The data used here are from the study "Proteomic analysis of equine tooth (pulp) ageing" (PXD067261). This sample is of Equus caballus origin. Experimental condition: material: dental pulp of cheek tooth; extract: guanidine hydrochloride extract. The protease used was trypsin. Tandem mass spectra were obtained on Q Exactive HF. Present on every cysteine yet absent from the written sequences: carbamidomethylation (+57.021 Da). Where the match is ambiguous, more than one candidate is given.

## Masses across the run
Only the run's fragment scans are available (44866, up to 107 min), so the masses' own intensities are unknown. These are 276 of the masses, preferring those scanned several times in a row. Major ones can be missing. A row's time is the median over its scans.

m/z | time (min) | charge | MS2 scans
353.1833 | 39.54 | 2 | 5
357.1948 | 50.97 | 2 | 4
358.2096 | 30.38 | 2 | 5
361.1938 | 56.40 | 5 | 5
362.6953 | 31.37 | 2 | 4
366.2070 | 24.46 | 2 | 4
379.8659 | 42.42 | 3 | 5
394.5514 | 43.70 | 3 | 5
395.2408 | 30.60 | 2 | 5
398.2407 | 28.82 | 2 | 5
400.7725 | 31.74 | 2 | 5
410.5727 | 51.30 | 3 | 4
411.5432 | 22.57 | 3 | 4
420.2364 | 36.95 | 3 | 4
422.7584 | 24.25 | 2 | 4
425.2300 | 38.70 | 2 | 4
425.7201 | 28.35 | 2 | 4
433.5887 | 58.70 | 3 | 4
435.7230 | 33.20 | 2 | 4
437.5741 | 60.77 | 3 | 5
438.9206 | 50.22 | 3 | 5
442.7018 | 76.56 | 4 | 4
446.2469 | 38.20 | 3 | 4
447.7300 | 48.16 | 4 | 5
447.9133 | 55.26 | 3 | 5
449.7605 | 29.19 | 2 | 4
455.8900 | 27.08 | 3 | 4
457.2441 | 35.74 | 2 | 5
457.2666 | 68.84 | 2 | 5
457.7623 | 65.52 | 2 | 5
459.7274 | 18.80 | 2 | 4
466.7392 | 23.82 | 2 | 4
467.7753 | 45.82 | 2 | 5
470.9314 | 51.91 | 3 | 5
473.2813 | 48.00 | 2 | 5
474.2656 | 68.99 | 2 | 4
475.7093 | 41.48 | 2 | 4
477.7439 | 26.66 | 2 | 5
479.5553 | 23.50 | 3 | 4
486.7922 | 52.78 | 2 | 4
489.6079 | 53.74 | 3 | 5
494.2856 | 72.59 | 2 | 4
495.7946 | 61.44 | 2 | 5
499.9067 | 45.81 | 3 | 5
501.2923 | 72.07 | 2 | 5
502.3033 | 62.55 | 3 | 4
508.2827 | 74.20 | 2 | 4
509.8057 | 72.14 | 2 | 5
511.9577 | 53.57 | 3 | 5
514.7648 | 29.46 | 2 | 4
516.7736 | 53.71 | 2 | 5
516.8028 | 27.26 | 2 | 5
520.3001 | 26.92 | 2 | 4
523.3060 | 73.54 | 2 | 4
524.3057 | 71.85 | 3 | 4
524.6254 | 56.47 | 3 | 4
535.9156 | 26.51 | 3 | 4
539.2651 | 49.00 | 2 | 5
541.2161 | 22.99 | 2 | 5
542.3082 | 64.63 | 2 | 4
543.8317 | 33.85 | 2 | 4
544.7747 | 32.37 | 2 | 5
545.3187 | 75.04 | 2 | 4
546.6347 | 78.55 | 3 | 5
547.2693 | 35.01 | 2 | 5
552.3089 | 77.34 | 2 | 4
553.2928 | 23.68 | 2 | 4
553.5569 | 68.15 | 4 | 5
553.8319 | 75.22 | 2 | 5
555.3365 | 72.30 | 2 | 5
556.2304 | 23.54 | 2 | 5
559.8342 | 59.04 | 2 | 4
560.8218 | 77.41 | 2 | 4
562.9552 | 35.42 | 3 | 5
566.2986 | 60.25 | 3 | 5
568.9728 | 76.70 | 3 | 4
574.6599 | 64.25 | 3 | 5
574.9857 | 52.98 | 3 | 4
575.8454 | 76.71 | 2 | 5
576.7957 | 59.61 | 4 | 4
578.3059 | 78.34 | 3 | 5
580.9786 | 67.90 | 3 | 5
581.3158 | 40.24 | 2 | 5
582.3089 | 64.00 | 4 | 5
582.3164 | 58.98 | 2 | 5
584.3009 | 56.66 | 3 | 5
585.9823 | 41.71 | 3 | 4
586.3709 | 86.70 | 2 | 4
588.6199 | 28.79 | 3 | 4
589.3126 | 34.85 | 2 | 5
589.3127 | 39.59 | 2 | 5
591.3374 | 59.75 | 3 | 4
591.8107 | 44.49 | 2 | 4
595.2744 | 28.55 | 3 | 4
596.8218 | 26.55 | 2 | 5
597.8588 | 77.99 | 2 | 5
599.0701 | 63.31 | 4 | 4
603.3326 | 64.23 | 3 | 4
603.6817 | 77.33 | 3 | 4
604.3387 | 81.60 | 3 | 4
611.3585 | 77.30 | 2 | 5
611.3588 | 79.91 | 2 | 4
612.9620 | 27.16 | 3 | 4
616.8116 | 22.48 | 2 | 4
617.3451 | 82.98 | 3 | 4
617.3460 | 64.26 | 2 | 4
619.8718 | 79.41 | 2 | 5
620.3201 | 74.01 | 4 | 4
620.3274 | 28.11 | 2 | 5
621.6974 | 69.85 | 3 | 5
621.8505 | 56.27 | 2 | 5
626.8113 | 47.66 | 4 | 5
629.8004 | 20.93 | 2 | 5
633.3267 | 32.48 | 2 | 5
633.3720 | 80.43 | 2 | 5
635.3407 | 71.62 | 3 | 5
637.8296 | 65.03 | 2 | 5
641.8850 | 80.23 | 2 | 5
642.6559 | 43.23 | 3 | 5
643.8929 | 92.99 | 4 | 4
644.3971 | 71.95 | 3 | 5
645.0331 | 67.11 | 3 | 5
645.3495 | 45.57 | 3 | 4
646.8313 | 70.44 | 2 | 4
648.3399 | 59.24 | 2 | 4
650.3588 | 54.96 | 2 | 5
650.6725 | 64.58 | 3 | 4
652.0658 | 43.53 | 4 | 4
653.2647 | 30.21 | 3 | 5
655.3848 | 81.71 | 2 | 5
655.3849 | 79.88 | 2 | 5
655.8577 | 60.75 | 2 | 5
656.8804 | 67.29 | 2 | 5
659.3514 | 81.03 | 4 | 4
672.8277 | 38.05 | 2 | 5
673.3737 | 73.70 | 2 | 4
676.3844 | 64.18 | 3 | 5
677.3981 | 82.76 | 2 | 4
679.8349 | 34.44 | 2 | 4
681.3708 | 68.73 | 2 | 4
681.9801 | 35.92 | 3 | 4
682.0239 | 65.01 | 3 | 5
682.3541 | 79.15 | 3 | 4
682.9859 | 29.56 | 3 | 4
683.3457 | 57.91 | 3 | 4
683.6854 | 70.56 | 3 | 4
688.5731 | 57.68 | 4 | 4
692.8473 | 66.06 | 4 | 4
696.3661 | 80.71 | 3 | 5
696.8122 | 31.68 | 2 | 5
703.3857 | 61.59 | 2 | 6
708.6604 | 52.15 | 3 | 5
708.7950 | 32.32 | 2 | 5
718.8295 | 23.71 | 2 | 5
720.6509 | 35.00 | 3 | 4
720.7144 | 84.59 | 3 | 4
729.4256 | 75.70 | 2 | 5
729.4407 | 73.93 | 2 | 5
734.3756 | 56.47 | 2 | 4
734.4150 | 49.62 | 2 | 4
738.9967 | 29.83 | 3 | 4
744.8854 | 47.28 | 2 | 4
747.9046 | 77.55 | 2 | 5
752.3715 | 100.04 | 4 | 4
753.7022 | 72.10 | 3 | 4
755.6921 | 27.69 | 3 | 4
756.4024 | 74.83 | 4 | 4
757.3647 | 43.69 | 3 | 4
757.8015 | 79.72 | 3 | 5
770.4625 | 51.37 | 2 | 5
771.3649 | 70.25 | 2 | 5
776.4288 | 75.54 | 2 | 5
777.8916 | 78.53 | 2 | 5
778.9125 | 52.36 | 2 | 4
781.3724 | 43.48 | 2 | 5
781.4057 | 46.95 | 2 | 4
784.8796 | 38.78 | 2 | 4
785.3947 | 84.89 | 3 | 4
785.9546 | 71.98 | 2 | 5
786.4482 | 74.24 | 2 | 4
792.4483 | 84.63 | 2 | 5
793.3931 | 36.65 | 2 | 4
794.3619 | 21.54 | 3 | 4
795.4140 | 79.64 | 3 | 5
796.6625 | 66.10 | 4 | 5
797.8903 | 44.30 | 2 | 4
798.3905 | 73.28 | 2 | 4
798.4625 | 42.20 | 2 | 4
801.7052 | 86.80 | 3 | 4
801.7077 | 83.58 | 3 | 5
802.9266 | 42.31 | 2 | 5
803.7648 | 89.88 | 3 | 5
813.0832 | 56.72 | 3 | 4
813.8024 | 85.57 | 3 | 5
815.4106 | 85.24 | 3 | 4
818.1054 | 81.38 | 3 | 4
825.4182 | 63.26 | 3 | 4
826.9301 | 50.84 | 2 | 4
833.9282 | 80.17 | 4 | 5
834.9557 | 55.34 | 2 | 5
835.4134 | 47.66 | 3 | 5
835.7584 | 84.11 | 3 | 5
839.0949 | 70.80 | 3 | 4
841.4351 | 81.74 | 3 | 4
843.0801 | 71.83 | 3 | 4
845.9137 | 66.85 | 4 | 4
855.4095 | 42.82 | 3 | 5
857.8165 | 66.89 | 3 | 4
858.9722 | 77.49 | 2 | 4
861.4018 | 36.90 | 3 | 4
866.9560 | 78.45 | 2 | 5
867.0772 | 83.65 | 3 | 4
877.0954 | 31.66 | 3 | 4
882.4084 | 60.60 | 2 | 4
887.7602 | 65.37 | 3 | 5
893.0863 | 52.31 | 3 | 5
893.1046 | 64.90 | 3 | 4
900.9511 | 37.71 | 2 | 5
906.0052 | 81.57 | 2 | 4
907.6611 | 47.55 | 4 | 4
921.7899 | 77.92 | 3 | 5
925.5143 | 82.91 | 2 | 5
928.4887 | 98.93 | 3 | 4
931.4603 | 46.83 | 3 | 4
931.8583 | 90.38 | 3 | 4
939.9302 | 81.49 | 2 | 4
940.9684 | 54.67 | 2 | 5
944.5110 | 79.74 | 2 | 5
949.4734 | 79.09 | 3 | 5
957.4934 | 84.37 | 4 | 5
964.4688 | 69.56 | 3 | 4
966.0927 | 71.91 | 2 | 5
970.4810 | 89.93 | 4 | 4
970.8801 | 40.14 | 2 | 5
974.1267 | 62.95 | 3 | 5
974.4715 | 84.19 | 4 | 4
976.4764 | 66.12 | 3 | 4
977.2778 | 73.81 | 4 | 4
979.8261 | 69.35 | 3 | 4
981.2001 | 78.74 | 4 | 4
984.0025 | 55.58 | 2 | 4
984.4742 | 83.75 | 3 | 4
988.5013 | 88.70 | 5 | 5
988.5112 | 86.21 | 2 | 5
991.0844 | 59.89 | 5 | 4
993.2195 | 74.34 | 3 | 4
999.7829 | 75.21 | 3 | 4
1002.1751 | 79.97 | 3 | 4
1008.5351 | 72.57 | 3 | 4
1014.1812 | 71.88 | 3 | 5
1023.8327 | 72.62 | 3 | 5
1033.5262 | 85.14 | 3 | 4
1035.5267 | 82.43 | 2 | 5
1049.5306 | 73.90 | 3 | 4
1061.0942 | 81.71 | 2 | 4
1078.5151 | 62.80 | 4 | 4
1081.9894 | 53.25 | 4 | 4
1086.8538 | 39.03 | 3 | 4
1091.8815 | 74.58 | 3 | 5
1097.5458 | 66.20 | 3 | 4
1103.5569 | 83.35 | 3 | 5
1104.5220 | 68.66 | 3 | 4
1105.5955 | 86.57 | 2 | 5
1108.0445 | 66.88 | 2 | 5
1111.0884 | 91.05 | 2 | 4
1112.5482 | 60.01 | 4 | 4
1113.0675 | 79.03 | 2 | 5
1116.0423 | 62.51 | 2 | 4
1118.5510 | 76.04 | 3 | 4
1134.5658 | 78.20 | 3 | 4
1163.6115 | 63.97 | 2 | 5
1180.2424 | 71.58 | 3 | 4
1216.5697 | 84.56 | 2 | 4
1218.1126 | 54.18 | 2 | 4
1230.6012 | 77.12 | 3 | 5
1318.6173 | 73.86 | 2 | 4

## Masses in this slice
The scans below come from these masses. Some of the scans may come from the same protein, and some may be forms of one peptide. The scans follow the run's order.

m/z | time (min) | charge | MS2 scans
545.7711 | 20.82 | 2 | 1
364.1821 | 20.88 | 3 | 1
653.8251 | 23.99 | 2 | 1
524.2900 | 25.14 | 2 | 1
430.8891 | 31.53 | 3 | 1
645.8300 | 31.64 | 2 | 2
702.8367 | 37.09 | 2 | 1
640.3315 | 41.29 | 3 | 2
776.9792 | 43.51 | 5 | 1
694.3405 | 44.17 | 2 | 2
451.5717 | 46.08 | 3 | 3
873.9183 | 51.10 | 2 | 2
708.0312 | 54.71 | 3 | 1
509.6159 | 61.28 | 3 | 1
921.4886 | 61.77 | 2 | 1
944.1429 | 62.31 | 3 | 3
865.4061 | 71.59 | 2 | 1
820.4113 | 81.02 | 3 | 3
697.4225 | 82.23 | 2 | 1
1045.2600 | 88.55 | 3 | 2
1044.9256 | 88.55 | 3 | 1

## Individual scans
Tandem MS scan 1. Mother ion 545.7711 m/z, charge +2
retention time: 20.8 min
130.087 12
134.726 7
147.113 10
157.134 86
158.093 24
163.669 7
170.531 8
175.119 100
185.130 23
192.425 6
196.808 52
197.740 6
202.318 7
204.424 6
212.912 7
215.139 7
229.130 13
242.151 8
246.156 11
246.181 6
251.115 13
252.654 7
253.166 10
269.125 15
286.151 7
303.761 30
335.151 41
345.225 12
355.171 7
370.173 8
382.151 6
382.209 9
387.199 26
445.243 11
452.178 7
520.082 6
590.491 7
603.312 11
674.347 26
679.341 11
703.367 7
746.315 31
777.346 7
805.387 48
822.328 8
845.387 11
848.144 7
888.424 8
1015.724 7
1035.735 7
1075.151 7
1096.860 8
Interpretation: ERMAEEVAR (0.99)
Fragment assignments:
158.093	y1-NH3
175.119	y1
229.130	y2-NH3
246.156	y2
269.125	b2-NH3
286.151	b2
345.225	y3
603.312	y5
674.347	y6
746.315	b6
805.387	y7
845.387	b7

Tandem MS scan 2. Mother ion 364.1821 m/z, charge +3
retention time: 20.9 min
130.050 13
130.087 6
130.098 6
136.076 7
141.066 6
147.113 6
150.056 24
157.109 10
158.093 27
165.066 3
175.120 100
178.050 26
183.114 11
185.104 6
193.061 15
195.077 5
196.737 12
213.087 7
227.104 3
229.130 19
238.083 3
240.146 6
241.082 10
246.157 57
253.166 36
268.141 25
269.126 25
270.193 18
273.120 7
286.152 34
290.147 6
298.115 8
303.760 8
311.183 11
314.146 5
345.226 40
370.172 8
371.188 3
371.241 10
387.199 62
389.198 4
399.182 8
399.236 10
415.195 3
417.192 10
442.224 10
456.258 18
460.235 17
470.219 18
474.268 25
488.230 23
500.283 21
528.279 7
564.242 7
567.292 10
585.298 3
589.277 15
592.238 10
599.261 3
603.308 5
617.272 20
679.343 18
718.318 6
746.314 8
Same neutral mass as scan 1, at another charge and at about the same time. Recurring here: that scan's b2, b6, y1, y2, y3 and y5.
Interpretation: ERMAEEVAR (0.99)
Fragment assignments:
157.109	y1-H2O
158.093	y1-NH3
175.120	y1
229.130	y2-NH3
246.157	y2
268.141	b2-H2O
269.126	b2-NH3
286.152	b2
345.226	y3
389.198	a3
399.182	b3-H2O
417.192	b3
456.258	y4-H2O
460.235	a4
470.219	b4-H2O
474.268	y4
488.230	b4
585.298	y5-H2O
589.277	a5
599.261	b5-H2O
603.308	y5
617.272	b5
718.318	a6
746.314	b6

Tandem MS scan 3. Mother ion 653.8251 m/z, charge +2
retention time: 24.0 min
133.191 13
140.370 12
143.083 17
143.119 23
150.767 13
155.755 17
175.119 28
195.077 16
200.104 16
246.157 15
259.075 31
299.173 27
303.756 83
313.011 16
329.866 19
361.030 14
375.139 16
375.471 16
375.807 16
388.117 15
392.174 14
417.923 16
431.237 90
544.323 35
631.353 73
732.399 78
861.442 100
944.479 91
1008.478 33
Interpretation: VAQM[Oxidation]ETSLGQAR (0.99)
Fragment assignments:
143.119	a2
175.119	y1
200.104	int(AQ)
246.157	y2
299.173	b3
431.237	y4
544.323	y5
631.353	y6
732.399	y7
861.442	y8
944.479	y9-CH4SO
1008.478	y9

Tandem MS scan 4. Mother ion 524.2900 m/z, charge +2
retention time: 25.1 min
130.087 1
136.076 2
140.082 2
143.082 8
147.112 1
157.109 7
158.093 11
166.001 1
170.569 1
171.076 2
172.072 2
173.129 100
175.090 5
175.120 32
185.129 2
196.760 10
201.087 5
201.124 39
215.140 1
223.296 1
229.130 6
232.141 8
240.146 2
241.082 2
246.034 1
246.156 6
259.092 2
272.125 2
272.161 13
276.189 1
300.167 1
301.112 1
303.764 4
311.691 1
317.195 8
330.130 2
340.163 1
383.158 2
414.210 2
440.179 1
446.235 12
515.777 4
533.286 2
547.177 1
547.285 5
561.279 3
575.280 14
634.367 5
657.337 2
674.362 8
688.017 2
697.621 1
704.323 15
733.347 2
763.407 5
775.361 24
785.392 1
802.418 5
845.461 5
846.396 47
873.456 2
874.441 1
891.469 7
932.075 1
Interpretation: RQEFLQAR (0.99)
Fragment assignments:
157.109	y1-H2O
158.093	y1-NH3
175.120	y1
229.130	y2-NH3
246.156	y2
414.210	b3
446.235	y7²⁺
515.777	precursor-NH3²⁺
533.286	a4
561.279	b4
634.367	y5
657.337	b5-NH3
674.362	b5
763.407	y6
785.392	b6-NH3
802.418	b6
845.461	a7
873.456	b7
874.441	y7-NH3
891.469	y7

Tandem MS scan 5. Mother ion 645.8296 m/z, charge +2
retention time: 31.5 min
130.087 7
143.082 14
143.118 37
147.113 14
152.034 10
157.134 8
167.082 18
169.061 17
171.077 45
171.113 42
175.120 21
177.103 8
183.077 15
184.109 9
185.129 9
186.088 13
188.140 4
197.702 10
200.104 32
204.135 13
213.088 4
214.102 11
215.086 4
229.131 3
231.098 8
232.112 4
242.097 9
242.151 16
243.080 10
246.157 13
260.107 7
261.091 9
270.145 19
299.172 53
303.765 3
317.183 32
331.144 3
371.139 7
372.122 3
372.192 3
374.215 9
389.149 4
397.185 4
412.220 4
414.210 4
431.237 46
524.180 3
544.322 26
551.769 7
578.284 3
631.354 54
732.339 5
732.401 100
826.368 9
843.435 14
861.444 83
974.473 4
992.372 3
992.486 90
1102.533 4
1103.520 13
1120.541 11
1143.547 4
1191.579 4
Relative to scan 3, this peptide measures about 15.99 Da lighter. The peaks in common include that scan's b3, y1, y2, y4, y5, y6, y7 and y8. Moved by the same mass: scan 3's y9 to 992.486.
Interpretation: VAQMETSLGQAR (0.99)
Fragment assignments:
143.118	a2
171.113	b2
175.120	y1
186.088	int(GQ)
200.104	int(AQ)
213.088	int(ET-H2O)
229.131	y2-NH3
231.098	int(ET)
232.112	int(QM-CO)
243.080	int(ME-H2O)
246.157	y2
260.107	int(QM)
261.091	int(ME)
299.172	b3
331.144	int(AQM)
371.139	int(QME-H2O)
374.215	y3
389.149	int(QME)
414.210	y4-NH3
431.237	y4
544.322	y5
551.769	y10-H2O²⁺
631.354	y6
732.401	y7
843.435	y8-H2O
861.444	y8
974.473	y9-H2O
992.486	y9
1102.533	y10-H2O
1103.520	y10-NH3
1120.541	y10
1191.579	y11

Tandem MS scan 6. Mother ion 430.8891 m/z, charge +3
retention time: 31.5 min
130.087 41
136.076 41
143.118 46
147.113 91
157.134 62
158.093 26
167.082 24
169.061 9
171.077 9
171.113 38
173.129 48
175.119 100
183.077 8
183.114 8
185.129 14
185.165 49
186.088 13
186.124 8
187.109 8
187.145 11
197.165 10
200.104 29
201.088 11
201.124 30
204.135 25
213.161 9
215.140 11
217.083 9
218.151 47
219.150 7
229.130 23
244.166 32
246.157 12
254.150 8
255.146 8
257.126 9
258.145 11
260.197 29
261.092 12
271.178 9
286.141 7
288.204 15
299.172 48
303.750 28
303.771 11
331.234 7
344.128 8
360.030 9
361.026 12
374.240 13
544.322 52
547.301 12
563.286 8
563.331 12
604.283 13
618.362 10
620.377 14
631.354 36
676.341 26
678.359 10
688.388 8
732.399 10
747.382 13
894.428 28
Same neutral mass as scan 5, at another charge and at about the same time. Recurring here: scan 5's b2, b3, y1, y2, y5, y6 and y7.
Interpretation: VAQMETSLGQAR (0.99)
Fragment assignments:
143.118	a2
158.093	y1-NH3
171.113	b2
175.119	y1
229.130	y2-NH3
246.157	y2
257.126	int(GQA)
258.145	int(SLG)
271.178	a3
299.172	b3
544.322	y5
631.354	y6
732.399	y7

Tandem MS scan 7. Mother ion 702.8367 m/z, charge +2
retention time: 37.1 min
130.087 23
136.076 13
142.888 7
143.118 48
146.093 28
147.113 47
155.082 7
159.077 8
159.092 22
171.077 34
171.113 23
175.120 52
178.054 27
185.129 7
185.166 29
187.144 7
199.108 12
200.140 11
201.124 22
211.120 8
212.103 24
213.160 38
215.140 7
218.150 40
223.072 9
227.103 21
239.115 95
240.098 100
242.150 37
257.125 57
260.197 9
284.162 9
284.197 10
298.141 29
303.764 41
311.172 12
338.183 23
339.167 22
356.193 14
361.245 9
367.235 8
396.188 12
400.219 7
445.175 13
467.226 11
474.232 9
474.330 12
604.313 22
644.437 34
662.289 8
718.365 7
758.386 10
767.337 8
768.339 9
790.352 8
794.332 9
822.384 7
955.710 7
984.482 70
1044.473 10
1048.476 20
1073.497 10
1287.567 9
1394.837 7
Interpretation: QQVPEAM[Oxidation]WAEAK selected as M+1 (0.98)
Fragment assignments:
130.087	y1-NH3
147.113	y1
159.092	immonium W
200.140	y2-H2O
201.124	y2-NH3
218.150	y2
239.115	b2-H2O
240.098	b2-NH3
257.125	b2
298.141	int(PEA)
338.183	b3-H2O
339.167	b3-NH3
356.193	b3
400.219	y4-H2O
445.175	int(PEAM[Oxidation])
604.313	y5
758.386	y7-CH4SO
822.384	y7
984.482	y9-CH4SO
1048.476	y9

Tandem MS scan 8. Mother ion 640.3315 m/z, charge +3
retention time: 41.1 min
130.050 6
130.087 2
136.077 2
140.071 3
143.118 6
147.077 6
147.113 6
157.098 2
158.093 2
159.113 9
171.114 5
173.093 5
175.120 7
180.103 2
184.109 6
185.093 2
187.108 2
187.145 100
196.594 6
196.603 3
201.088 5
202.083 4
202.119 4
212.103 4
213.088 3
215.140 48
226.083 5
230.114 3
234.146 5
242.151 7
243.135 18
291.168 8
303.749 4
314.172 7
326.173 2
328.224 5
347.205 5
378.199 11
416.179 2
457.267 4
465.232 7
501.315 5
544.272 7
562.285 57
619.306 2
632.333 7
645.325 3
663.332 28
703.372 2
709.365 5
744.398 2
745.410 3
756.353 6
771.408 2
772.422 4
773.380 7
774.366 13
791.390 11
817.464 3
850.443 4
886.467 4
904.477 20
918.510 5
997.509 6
Interpretation: TLLEAEN[Deamidated]SRLQTPSSGSK (0.85)
Fragment assignments:
130.087	y1-NH3
147.113	y1
157.098	int(PS-CO)
173.093	int(EA-CO)
185.093	int(PS)
187.145	a2
201.088	int(EA)
202.119	int(QT-CO)
212.103	int(QT-H2O)
215.140	b2
230.114	int(QT)
234.146	y2
242.151	int(LQ)
243.135	int(LE)
291.168	y3
314.172	int(LEA)
328.224	b3
378.199	y4
416.179	int(PSSGS)
457.267	b4
465.232	y5
544.272	y6-H2O
562.285	y6
645.325	y7-H2O
663.332	y7
773.380	y8-H2O
774.366	y8-NH3
791.390	y8
886.467	y9-H2O
904.477	y9

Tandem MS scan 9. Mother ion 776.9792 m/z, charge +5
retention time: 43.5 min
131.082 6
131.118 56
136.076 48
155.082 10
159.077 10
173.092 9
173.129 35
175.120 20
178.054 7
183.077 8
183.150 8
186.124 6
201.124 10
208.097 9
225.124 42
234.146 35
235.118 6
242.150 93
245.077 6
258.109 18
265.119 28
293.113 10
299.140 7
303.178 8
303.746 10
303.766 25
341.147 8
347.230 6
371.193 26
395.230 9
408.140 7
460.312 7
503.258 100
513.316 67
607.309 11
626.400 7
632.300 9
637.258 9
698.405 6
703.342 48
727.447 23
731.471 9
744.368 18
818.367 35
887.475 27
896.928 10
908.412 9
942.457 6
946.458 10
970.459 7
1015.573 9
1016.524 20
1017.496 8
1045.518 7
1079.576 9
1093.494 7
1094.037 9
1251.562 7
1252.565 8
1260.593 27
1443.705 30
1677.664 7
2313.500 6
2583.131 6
Interpretation: LQEAGTGQSPEDHASLAPPLSPDHPSLEAKDAEPSGSR selected as M+2 (0.90)
Fragment assignments:
175.120	y1
225.124	b2-NH3
242.150	b2
258.109	int(EAG)
371.193	b3
395.230	int(PPLS)
503.258	y5
607.309	int(PPLSPD)
632.300	y6
637.258	int(PEDHAS)
703.342	y7
818.367	y8
896.928	y17²⁺
946.458	y9
1017.496	y10
1045.518	y20²⁺
1094.037	y21²⁺
1443.705	y14

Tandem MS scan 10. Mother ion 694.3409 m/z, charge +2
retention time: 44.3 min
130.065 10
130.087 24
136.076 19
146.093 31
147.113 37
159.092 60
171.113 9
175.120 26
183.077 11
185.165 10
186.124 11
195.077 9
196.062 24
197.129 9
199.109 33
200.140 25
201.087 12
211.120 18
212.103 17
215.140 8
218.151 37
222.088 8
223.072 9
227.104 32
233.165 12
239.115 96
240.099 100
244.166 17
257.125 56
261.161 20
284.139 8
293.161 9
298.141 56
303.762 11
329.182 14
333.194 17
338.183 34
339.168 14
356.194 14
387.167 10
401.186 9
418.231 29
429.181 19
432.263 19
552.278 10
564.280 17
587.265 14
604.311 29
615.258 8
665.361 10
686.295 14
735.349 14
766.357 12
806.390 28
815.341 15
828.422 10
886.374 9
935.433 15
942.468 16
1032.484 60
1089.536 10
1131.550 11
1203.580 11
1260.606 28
Interpretation: QQVPEAMWAEAK (0.99)
Fragment assignments:
130.087	y1-NH3
147.113	y1
159.092	immonium W
183.077	int(EA-H2O)
197.129	int(VP)
199.109	int(PE-CO)
200.140	y2-H2O
201.087	int(EA)
218.151	y2
227.104	int(PE)
239.115	b2-H2O
240.099	b2-NH3
257.125	b2
298.141	int(PEA)
329.182	y3-H2O
338.183	b3-H2O
339.168	b3-NH3
356.194	b3
387.167	int(WAE)
418.231	y4
429.181	int(PEAM)
564.280	b5-H2O
604.311	y5
615.258	int(PEAMW)
686.295	int(PEAMWA)
735.349	y6
766.357	b7-H2O
806.390	y7
935.433	y8
1032.484	y9
1131.550	y10
Likely interfering peptide: KGNFNYIEFTR/2 at m/z 694.86, with y1 175.120, b2 186.124, y4 552.278, y5 665.361, y6 828.422, y7 942.468, y8 1089.536, y9 1203.580, y10 1260.606

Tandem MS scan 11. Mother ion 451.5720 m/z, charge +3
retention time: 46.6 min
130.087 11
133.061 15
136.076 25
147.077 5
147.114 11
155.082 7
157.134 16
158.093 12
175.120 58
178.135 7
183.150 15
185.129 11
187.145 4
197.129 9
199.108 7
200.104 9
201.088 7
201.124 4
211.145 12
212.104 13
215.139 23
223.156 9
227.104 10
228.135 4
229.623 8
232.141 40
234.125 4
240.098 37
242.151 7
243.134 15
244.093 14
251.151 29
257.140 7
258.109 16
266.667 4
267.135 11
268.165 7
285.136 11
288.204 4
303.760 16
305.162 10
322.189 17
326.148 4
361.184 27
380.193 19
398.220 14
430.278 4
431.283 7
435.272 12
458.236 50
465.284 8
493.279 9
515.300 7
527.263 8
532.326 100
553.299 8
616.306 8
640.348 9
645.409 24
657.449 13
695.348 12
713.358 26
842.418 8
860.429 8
Interpretation: LELHFPGTPEGR (0.99)
Fragment assignments:
158.093	y1-NH3
175.120	y1
215.139	a2
229.623	y4²⁺
232.141	y2
243.134	b2
361.184	y3
380.193	int(ELH)
398.220	int(LHF)
458.236	y4
465.284	a4
493.279	b4
527.263	int(ELHF)
616.306	y6
640.348	b5
695.348	y7-H2O
713.358	y7
842.418	y8-H2O
860.429	y8

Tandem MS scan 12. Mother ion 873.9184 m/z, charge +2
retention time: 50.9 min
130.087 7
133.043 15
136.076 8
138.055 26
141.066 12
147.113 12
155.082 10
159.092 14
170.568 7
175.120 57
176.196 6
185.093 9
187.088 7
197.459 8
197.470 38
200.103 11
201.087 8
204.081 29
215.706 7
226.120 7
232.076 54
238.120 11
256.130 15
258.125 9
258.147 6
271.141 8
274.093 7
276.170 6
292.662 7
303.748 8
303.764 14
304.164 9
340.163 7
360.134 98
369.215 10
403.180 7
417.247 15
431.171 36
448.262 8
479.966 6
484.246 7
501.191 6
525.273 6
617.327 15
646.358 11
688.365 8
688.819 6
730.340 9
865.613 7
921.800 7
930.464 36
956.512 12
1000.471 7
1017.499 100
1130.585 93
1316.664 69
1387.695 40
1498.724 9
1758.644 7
Interpretation: CAQAWLSNQAAELER (0.99)
Fragment assignments:
133.043	a1
159.092	immonium W
175.120	y1
200.103	int(AQ)
201.087	int(AE)
204.081	a2
232.076	b2
258.125	int(AW)
271.141	int(AQA)
304.164	y2
360.134	b3
403.180	a4
417.247	y3
431.171	b4
617.327	y5
688.365	y6
730.340	b6
930.464	y8
1000.471	y9-NH3
1017.499	y9
1130.585	y10
1316.664	y11
1387.695	y12
1498.724	y13-NH3

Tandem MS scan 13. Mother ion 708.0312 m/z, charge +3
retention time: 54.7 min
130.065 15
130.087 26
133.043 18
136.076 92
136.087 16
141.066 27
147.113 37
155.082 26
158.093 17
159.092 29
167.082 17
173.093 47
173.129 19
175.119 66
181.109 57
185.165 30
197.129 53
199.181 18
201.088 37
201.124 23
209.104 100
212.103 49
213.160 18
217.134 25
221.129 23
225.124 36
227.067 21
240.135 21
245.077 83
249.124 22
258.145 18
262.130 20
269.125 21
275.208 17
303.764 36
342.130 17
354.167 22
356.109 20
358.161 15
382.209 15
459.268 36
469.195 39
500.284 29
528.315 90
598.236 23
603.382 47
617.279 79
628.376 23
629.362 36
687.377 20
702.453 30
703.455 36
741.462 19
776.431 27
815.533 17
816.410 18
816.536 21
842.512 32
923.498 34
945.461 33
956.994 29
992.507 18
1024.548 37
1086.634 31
Interpretation: HAAEVARDNLVEEVEGVAGR selected as M+1 (0.90)
Fragment assignments:
158.093	y1-NH3
175.119	y1
181.109	a2
209.104	b2
262.130	b3-H2O
459.268	y5
687.377	y7
816.410	y8
945.461	y9
956.994	y18²⁺
992.507	y19²⁺

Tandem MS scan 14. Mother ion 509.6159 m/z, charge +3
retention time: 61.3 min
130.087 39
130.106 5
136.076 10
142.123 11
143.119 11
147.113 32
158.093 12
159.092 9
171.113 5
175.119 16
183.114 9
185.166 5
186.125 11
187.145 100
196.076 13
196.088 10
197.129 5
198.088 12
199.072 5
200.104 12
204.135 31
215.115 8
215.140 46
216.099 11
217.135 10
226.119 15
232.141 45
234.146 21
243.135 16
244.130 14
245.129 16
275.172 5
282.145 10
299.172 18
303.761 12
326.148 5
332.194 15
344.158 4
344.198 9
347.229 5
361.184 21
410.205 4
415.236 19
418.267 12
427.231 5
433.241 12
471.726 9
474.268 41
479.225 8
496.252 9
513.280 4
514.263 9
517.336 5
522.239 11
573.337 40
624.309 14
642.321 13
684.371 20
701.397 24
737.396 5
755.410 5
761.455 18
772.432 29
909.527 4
Interpretation: QGLQSQIAQVLEGR (0.99)
Fragment assignments:
158.093	a2
175.119	y1
215.115	y2-NH3
232.141	y2
282.145	b3-NH3
299.172	b3
344.158	y3-NH3
361.184	y3
410.205	b4-NH3
427.231	b4
474.268	y4
496.252	b5-H2O
514.263	b5
573.337	y5
624.309	b6-H2O
642.321	b6
684.371	y6-NH3
701.397	y6
737.396	b7-H2O
755.410	b7
772.432	y7

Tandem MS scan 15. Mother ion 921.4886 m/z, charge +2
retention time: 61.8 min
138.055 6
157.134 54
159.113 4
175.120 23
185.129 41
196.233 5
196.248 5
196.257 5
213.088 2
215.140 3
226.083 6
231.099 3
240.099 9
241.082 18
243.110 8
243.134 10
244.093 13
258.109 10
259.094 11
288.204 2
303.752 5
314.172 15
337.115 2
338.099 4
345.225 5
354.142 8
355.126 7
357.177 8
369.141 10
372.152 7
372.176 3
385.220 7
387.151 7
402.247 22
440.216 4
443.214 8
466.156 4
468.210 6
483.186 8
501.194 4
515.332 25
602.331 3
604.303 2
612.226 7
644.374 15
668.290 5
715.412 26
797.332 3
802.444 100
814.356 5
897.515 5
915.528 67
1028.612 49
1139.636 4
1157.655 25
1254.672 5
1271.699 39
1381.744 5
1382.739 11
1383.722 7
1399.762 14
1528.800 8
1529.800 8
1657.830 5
Interpretation: ALEEQNELLSAELGGLR (0.99)
Fragment assignments:
157.134	a2
175.120	y1
185.129	b2
215.140	int(LE-CO)
226.083	int(NE-H2O)
231.099	int(EE-CO)
240.099	int(EQ-H2O)
241.082	int(EE-H2O)
243.110	int(QN)
243.134	int(LE)
244.093	int(NE)
258.109	int(EQ)
259.094	int(EE)
288.204	y2
314.172	b3
345.225	y3
354.142	int(EQN-H2O)
357.177	int(NEL)
369.141	int(EEQ-H2O)
372.152	int(EQN)
372.176	int(LEE)
385.220	y4-NH3
387.151	int(EEQ)
402.247	y4
443.214	b4
501.194	int(EEQN)
515.332	y5
644.374	y6
668.290	b6-NH3
715.412	y7
797.332	b7-NH3
802.444	y8
814.356	b7
897.515	y9-H2O
915.528	y9
1028.612	y10
1139.636	y11-H2O
1157.655	y11
1254.672	y12-NH3
1271.699	y12
1381.744	y13-H2O
1382.739	y13-NH3
1399.762	y13
1528.800	y14
1529.800	y14 13C
1657.830	y15

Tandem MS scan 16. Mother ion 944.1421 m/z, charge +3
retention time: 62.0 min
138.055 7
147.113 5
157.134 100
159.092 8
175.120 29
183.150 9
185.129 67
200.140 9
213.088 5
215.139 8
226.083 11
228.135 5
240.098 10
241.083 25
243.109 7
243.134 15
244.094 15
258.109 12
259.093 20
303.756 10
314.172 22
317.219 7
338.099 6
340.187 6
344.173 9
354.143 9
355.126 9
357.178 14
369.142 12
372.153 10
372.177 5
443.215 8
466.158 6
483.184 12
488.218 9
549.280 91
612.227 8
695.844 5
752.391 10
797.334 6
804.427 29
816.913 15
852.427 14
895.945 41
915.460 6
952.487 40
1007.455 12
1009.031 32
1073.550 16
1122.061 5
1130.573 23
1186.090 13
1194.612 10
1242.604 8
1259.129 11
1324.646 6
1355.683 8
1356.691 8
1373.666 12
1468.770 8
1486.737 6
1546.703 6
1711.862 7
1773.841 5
Against scan 15, the neutral mass is about 988.44 Da heavier. The peaks in common include scan 15's b2, b3, b4 and y1.
Interpretation: ALEEQNELLSAELGGLRAQSGDTSWR (0.99)
Fragment assignments:
157.134	a2
159.092	immonium W
175.120	y1
185.129	b2
215.139	int(LE-CO)
226.083	int(NE-H2O)
228.135	int(LGG)
240.098	int(EQ-H2O)
241.083	int(EE-H2O)
243.109	int(QN)
243.134	int(LE)
244.094	int(NE)
258.109	int(EQ)
259.093	int(EE)
314.172	b3
344.173	y2-NH3
354.143	int(EQN-H2O)
357.178	int(NEL)
372.153	int(EQN)
372.177	int(LEE)
443.215	b4
549.280	y4
695.844	y13²⁺
752.391	y14²⁺
797.334	b7-NH3
816.913	y15²⁺
852.427	y16²⁺
895.945	y17²⁺
952.487	y18²⁺
1007.455	y9
1009.031	y19²⁺
1073.550	y20²⁺
1122.061	y21-NH3²⁺
1130.573	y21²⁺
1186.090	y22-NH3²⁺
1194.612	y22²⁺
1259.129	y23²⁺
1373.666	y13-NH3
1486.737	y14-NH3
1773.841	y17-NH3

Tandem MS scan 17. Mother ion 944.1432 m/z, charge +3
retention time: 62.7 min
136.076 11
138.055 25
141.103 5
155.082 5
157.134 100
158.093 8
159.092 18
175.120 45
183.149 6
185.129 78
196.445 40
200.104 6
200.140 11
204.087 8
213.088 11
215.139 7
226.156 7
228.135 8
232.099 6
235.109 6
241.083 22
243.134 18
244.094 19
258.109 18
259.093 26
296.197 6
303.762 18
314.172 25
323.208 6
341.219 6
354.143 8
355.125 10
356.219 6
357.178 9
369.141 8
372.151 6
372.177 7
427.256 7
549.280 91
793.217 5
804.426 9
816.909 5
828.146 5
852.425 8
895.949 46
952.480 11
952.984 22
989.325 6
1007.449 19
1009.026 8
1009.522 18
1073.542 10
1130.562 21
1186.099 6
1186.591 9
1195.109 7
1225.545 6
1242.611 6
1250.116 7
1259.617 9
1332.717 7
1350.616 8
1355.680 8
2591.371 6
The same precursor as scan 16. The peaks in common include scan 16's y9, y15²⁺, y16²⁺, y17²⁺, y18²⁺, y19²⁺, y20²⁺ and y21²⁺.
Interpretation: ALEEQNELLSAELGGLRAQSGDTSWR (0.90)
Fragment assignments:
157.134	a2
158.093	y1-NH3
159.092	immonium W
175.120	y1
185.129	b2
200.104	int(AQ)
215.139	int(LE-CO)
228.135	int(LGG)
241.083	int(EE-H2O)
243.134	int(LE)
244.094	int(NE)
258.109	int(EQ)
259.093	int(EE)
314.172	b3
341.219	int(LGGL)
354.143	int(EQN-H2O)
356.219	int(ELL)
357.178	int(NEL)
372.151	int(EQN)
372.177	int(LEE)
549.280	y4
816.909	y15²⁺
852.425	y16²⁺
895.949	y17²⁺
952.480	y18²⁺
952.984	y18²⁺ 13C
1007.449	y9
1009.026	y19²⁺
1009.522	y19²⁺ 13C
1073.542	y20²⁺
1130.562	y21²⁺
1186.099	y22-NH3²⁺
1186.591	y22-NH3²⁺ 13C
1250.116	y23-H2O²⁺
1259.617	y11-NH3

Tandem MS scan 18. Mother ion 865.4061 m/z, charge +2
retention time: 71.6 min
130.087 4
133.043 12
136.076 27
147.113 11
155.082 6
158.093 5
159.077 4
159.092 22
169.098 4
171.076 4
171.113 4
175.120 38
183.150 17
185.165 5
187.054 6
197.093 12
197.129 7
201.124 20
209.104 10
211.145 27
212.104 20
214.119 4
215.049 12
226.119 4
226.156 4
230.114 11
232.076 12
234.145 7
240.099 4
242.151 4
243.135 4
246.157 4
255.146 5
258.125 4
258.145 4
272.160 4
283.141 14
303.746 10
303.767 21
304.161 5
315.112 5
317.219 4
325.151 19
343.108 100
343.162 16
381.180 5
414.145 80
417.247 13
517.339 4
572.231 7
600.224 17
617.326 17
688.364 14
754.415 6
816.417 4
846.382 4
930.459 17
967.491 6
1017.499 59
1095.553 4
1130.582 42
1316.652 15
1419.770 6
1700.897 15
Relative to scan 12, this peptide measures about 17.02 Da lighter. Recurring here: scan 12's y2, y3, y5, y6, y8, y9, y10 and y11. Shifted by that mass: scan 12's b3 to 343.108, b4 to 414.145.
Interpretation: CAQ[Ammonia-loss]AWLSNQAAELER (0.75)
Fragment assignments:
133.043	a1
158.093	y1-NH3
159.092	immonium W
175.120	y1
201.124	int(LS)
232.076	b2
243.135	int(EL)
258.125	int(AW)
304.161	y2
315.112	a3
343.108	b3
414.145	b4
417.247	y3
572.231	a5
600.224	b5
617.326	y5
688.364	y6
816.417	y7
930.459	y8
1017.499	y9
1130.582	y10
1316.652	y11

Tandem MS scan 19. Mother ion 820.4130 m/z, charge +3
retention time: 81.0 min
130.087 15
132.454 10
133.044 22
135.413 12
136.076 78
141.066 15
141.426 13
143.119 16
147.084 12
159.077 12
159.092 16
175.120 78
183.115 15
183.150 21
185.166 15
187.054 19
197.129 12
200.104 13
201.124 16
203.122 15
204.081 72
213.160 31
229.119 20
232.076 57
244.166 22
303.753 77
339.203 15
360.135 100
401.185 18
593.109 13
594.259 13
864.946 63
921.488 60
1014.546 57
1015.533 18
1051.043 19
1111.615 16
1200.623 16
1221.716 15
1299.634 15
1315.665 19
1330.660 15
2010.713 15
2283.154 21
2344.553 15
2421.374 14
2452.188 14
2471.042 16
Interpretation: CAQAWLSNQAAELERELEALR selected as M+1 (0.90)
Fragment assignments:
133.044	a1
159.092	immonium W
175.120	y1
183.115	int(LS-H2O)
200.104	int(AQ)
201.124	int(LS)
204.081	a2
232.076	b2
360.135	b3
864.946	y15²⁺
921.488	y16²⁺
1014.546	y17²⁺
1015.533	y8
1111.615	y9-NH3

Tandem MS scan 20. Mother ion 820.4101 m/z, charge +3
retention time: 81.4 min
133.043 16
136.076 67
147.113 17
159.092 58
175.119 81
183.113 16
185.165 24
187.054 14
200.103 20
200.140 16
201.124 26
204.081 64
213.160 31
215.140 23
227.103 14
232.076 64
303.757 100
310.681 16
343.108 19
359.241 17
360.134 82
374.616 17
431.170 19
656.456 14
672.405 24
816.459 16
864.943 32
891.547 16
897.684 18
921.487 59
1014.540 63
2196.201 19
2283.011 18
Interpretation: CAQAWLSNQAAELERELEALR selected as M+1 (0.90)
Fragment assignments:
133.043	a1
159.092	immonium W
175.119	y1
183.113	int(LS-H2O)
200.103	int(AQ)
201.124	int(LS)
204.081	a2
232.076	b2
343.108	b3-NH3
359.241	y3
360.134	b3
431.170	b4
864.943	y15²⁺
921.487	y16²⁺
1014.540	y17²⁺

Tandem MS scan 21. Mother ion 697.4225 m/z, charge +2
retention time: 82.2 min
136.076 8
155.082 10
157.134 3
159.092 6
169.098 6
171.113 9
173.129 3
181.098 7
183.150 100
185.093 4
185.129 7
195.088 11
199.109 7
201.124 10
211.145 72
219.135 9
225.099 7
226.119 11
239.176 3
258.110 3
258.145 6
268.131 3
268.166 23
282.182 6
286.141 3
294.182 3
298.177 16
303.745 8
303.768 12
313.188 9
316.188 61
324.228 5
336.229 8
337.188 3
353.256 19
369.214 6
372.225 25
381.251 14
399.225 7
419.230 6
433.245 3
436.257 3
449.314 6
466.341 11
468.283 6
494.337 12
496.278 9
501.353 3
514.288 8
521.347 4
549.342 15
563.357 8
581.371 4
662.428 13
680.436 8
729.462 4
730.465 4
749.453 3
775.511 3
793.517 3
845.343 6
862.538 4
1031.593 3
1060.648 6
Interpretation: LGPLLSVLSPTPLS (0.99)
Fragment assignments:
171.113	b2
201.124	y2-H2O
219.135	y2
268.131	int(SPT-H2O)
268.166	b3
286.141	int(SPT)
298.177	y3-H2O
316.188	y3
324.228	int(PLL)
353.256	a4
381.251	b4
399.225	y4-H2O
466.341	a5
494.337	b5
496.278	y5-H2O
514.288	y5
563.357	b6-H2O
581.371	b6
662.428	b7-H2O
680.436	b7
775.511	b8-H2O
793.517	b8
862.538	b9-H2O
1060.648	b11-H2O

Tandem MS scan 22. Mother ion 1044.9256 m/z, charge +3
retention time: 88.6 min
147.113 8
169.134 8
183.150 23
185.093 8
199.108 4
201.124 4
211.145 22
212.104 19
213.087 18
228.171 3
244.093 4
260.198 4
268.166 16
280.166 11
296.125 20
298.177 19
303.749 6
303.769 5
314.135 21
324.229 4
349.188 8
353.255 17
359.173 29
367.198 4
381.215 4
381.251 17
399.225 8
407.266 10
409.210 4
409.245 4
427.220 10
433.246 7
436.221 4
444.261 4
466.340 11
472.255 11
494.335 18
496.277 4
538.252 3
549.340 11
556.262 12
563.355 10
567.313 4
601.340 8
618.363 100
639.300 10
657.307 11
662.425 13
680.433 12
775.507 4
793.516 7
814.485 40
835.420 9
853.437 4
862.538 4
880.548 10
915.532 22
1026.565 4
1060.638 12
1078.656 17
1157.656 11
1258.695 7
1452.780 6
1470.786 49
Relative to scan 21, this peptide measures about 1738.92 Da heavier. Recurring here: scan 21's b3, b4, b5, b7 and b8.
Interpretation: LGPLLSVLSPTPLSSSLPDTLETPVPNFLK (0.99)
Fragment assignments:
147.113	y1
183.150	int(PL-CO)
185.093	int(SP)
199.108	int(PT)
201.124	int(LS)
211.145	int(PL)
212.104	int(PN)
213.087	int(PD)
260.198	y2
268.166	b3
280.166	int(LSP-H2O)
296.125	int(PDT-H2O)
298.177	int(LSP)
314.135	int(PDT)
324.229	int(PLL)
353.255	a4
359.173	int(PNF)
381.251	b4
399.225	int(LSPT)
407.266	y3
409.245	int(PTPL)
427.220	int(LPDT)
466.340	a5
472.255	int(PNFL)
494.335	b5
496.277	int(PTPLS)
556.262	int(PDTLE)
563.355	b6-H2O
601.340	y5-NH3
618.363	y5
657.307	int(PDTLET)
662.425	b7-H2O
680.433	b7
775.507	b8-H2O
793.516	b8
814.485	y7
862.538	b9-H2O
880.548	b9
915.532	y8
1026.565	y9-H2O
1060.638	b11-H2O
1078.656	b11
1157.656	y10
1258.695	y11
1452.780	y13-H2O
1470.786	y13

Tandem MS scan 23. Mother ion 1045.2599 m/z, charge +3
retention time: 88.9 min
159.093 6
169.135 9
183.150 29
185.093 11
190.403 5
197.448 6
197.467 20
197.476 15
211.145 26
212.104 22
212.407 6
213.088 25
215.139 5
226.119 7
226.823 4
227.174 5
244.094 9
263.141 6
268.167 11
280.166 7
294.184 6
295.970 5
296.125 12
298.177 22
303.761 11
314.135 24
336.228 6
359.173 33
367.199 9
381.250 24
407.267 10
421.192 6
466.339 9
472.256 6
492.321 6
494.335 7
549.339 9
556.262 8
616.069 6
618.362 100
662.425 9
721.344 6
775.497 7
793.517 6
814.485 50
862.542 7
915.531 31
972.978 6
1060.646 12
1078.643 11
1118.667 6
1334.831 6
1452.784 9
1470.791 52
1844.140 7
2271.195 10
Interpretation: LGPLLSVLSPTPLSSSLPDTLETPVPNFLK selected as M+1 (0.90)
Fragment assignments:
183.150	int(PL-CO)
185.093	int(SP)
211.145	int(PL)
212.104	int(PN)
213.088	int(PD)
215.139	int(TL)
227.174	int(LL)
268.167	b3
280.166	int(LSP-H2O)
294.184	int(PVP)
296.125	int(PDT-H2O)
298.177	int(LSP)
314.135	int(PDT)
359.173	int(PNF)
381.250	b4
407.267	y3
466.339	a5
472.256	int(PNFL)
494.335	b5
556.262	int(PDTLE)
618.362	y5
662.425	b7-H2O
793.517	b8
814.485	y7
862.542	b9-H2O
915.531	y8
1060.646	b11-H2O
1452.784	y13-H2O
1470.791	y13

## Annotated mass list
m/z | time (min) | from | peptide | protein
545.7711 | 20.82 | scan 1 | ERMAEEVAR | NES
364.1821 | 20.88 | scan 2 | ERMAEEVAR | NES
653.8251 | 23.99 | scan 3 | VAQM[Oxidation]ETSLGQAR | NES
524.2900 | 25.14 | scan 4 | RQEFLQAR | NES
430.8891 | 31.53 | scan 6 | VAQMETSLGQAR | NES
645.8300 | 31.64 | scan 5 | VAQMETSLGQAR | NES
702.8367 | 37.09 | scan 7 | QQVPEAM[Oxidation]WAEAK selected as M+1 | NES
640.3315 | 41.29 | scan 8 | TLLEAEN[Deamidated]SRLQTPSSGSK | NES
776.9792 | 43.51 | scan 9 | LQEAGTGQSPEDHASLAPPLSPDHPSLEAKDAEPSGSR selected as M+2 | NES
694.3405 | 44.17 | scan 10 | QQVPEAMWAEAK | NES
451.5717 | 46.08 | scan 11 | LELHFPGTPEGR | NES
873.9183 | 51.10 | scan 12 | CAQAWLSNQAAELER | NES
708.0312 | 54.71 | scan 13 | HAAEVARDNLVEEVEGVAGR selected as M+1 | NES
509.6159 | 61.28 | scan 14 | QGLQSQIAQVLEGR | NES
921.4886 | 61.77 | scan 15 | ALEEQNELLSAELGGLR | NES
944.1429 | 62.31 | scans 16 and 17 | ALEEQNELLSAELGGLRAQSGDTSWR | NES
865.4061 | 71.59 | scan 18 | CAQ[Ammonia-loss]AWLSNQAAELER (uncertain) | NES, if the peptide is right
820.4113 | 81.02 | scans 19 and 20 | CAQAWLSNQAAELERELEALR selected as M+1 | NES
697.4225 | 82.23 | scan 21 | LGPLLSVLSPTPLS | NES
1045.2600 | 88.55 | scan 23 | LGPLLSVLSPTPLSSSLPDTLETPVPNFLK selected as M+1 | NES
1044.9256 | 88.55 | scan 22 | LGPLLSVLSPTPLSSSLPDTLETPVPNFLK | NES

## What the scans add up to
- Scans 1, 2, 3, 4, 5, 6, 7, 8, 9, 10, 11, 12, 13, 14, 15, 16, 17, 19, 20, 21, 22 and 23: 15 peptides of Nestin (NES, F6YXF3). These scans cover residues 85-110, 132-151, 160-168, 178-198, 254-265, 329-342, 361-378, 388-399, 401-438, 479-490 and 508-545 of its 1795 residues. Scan 18 may belong here too.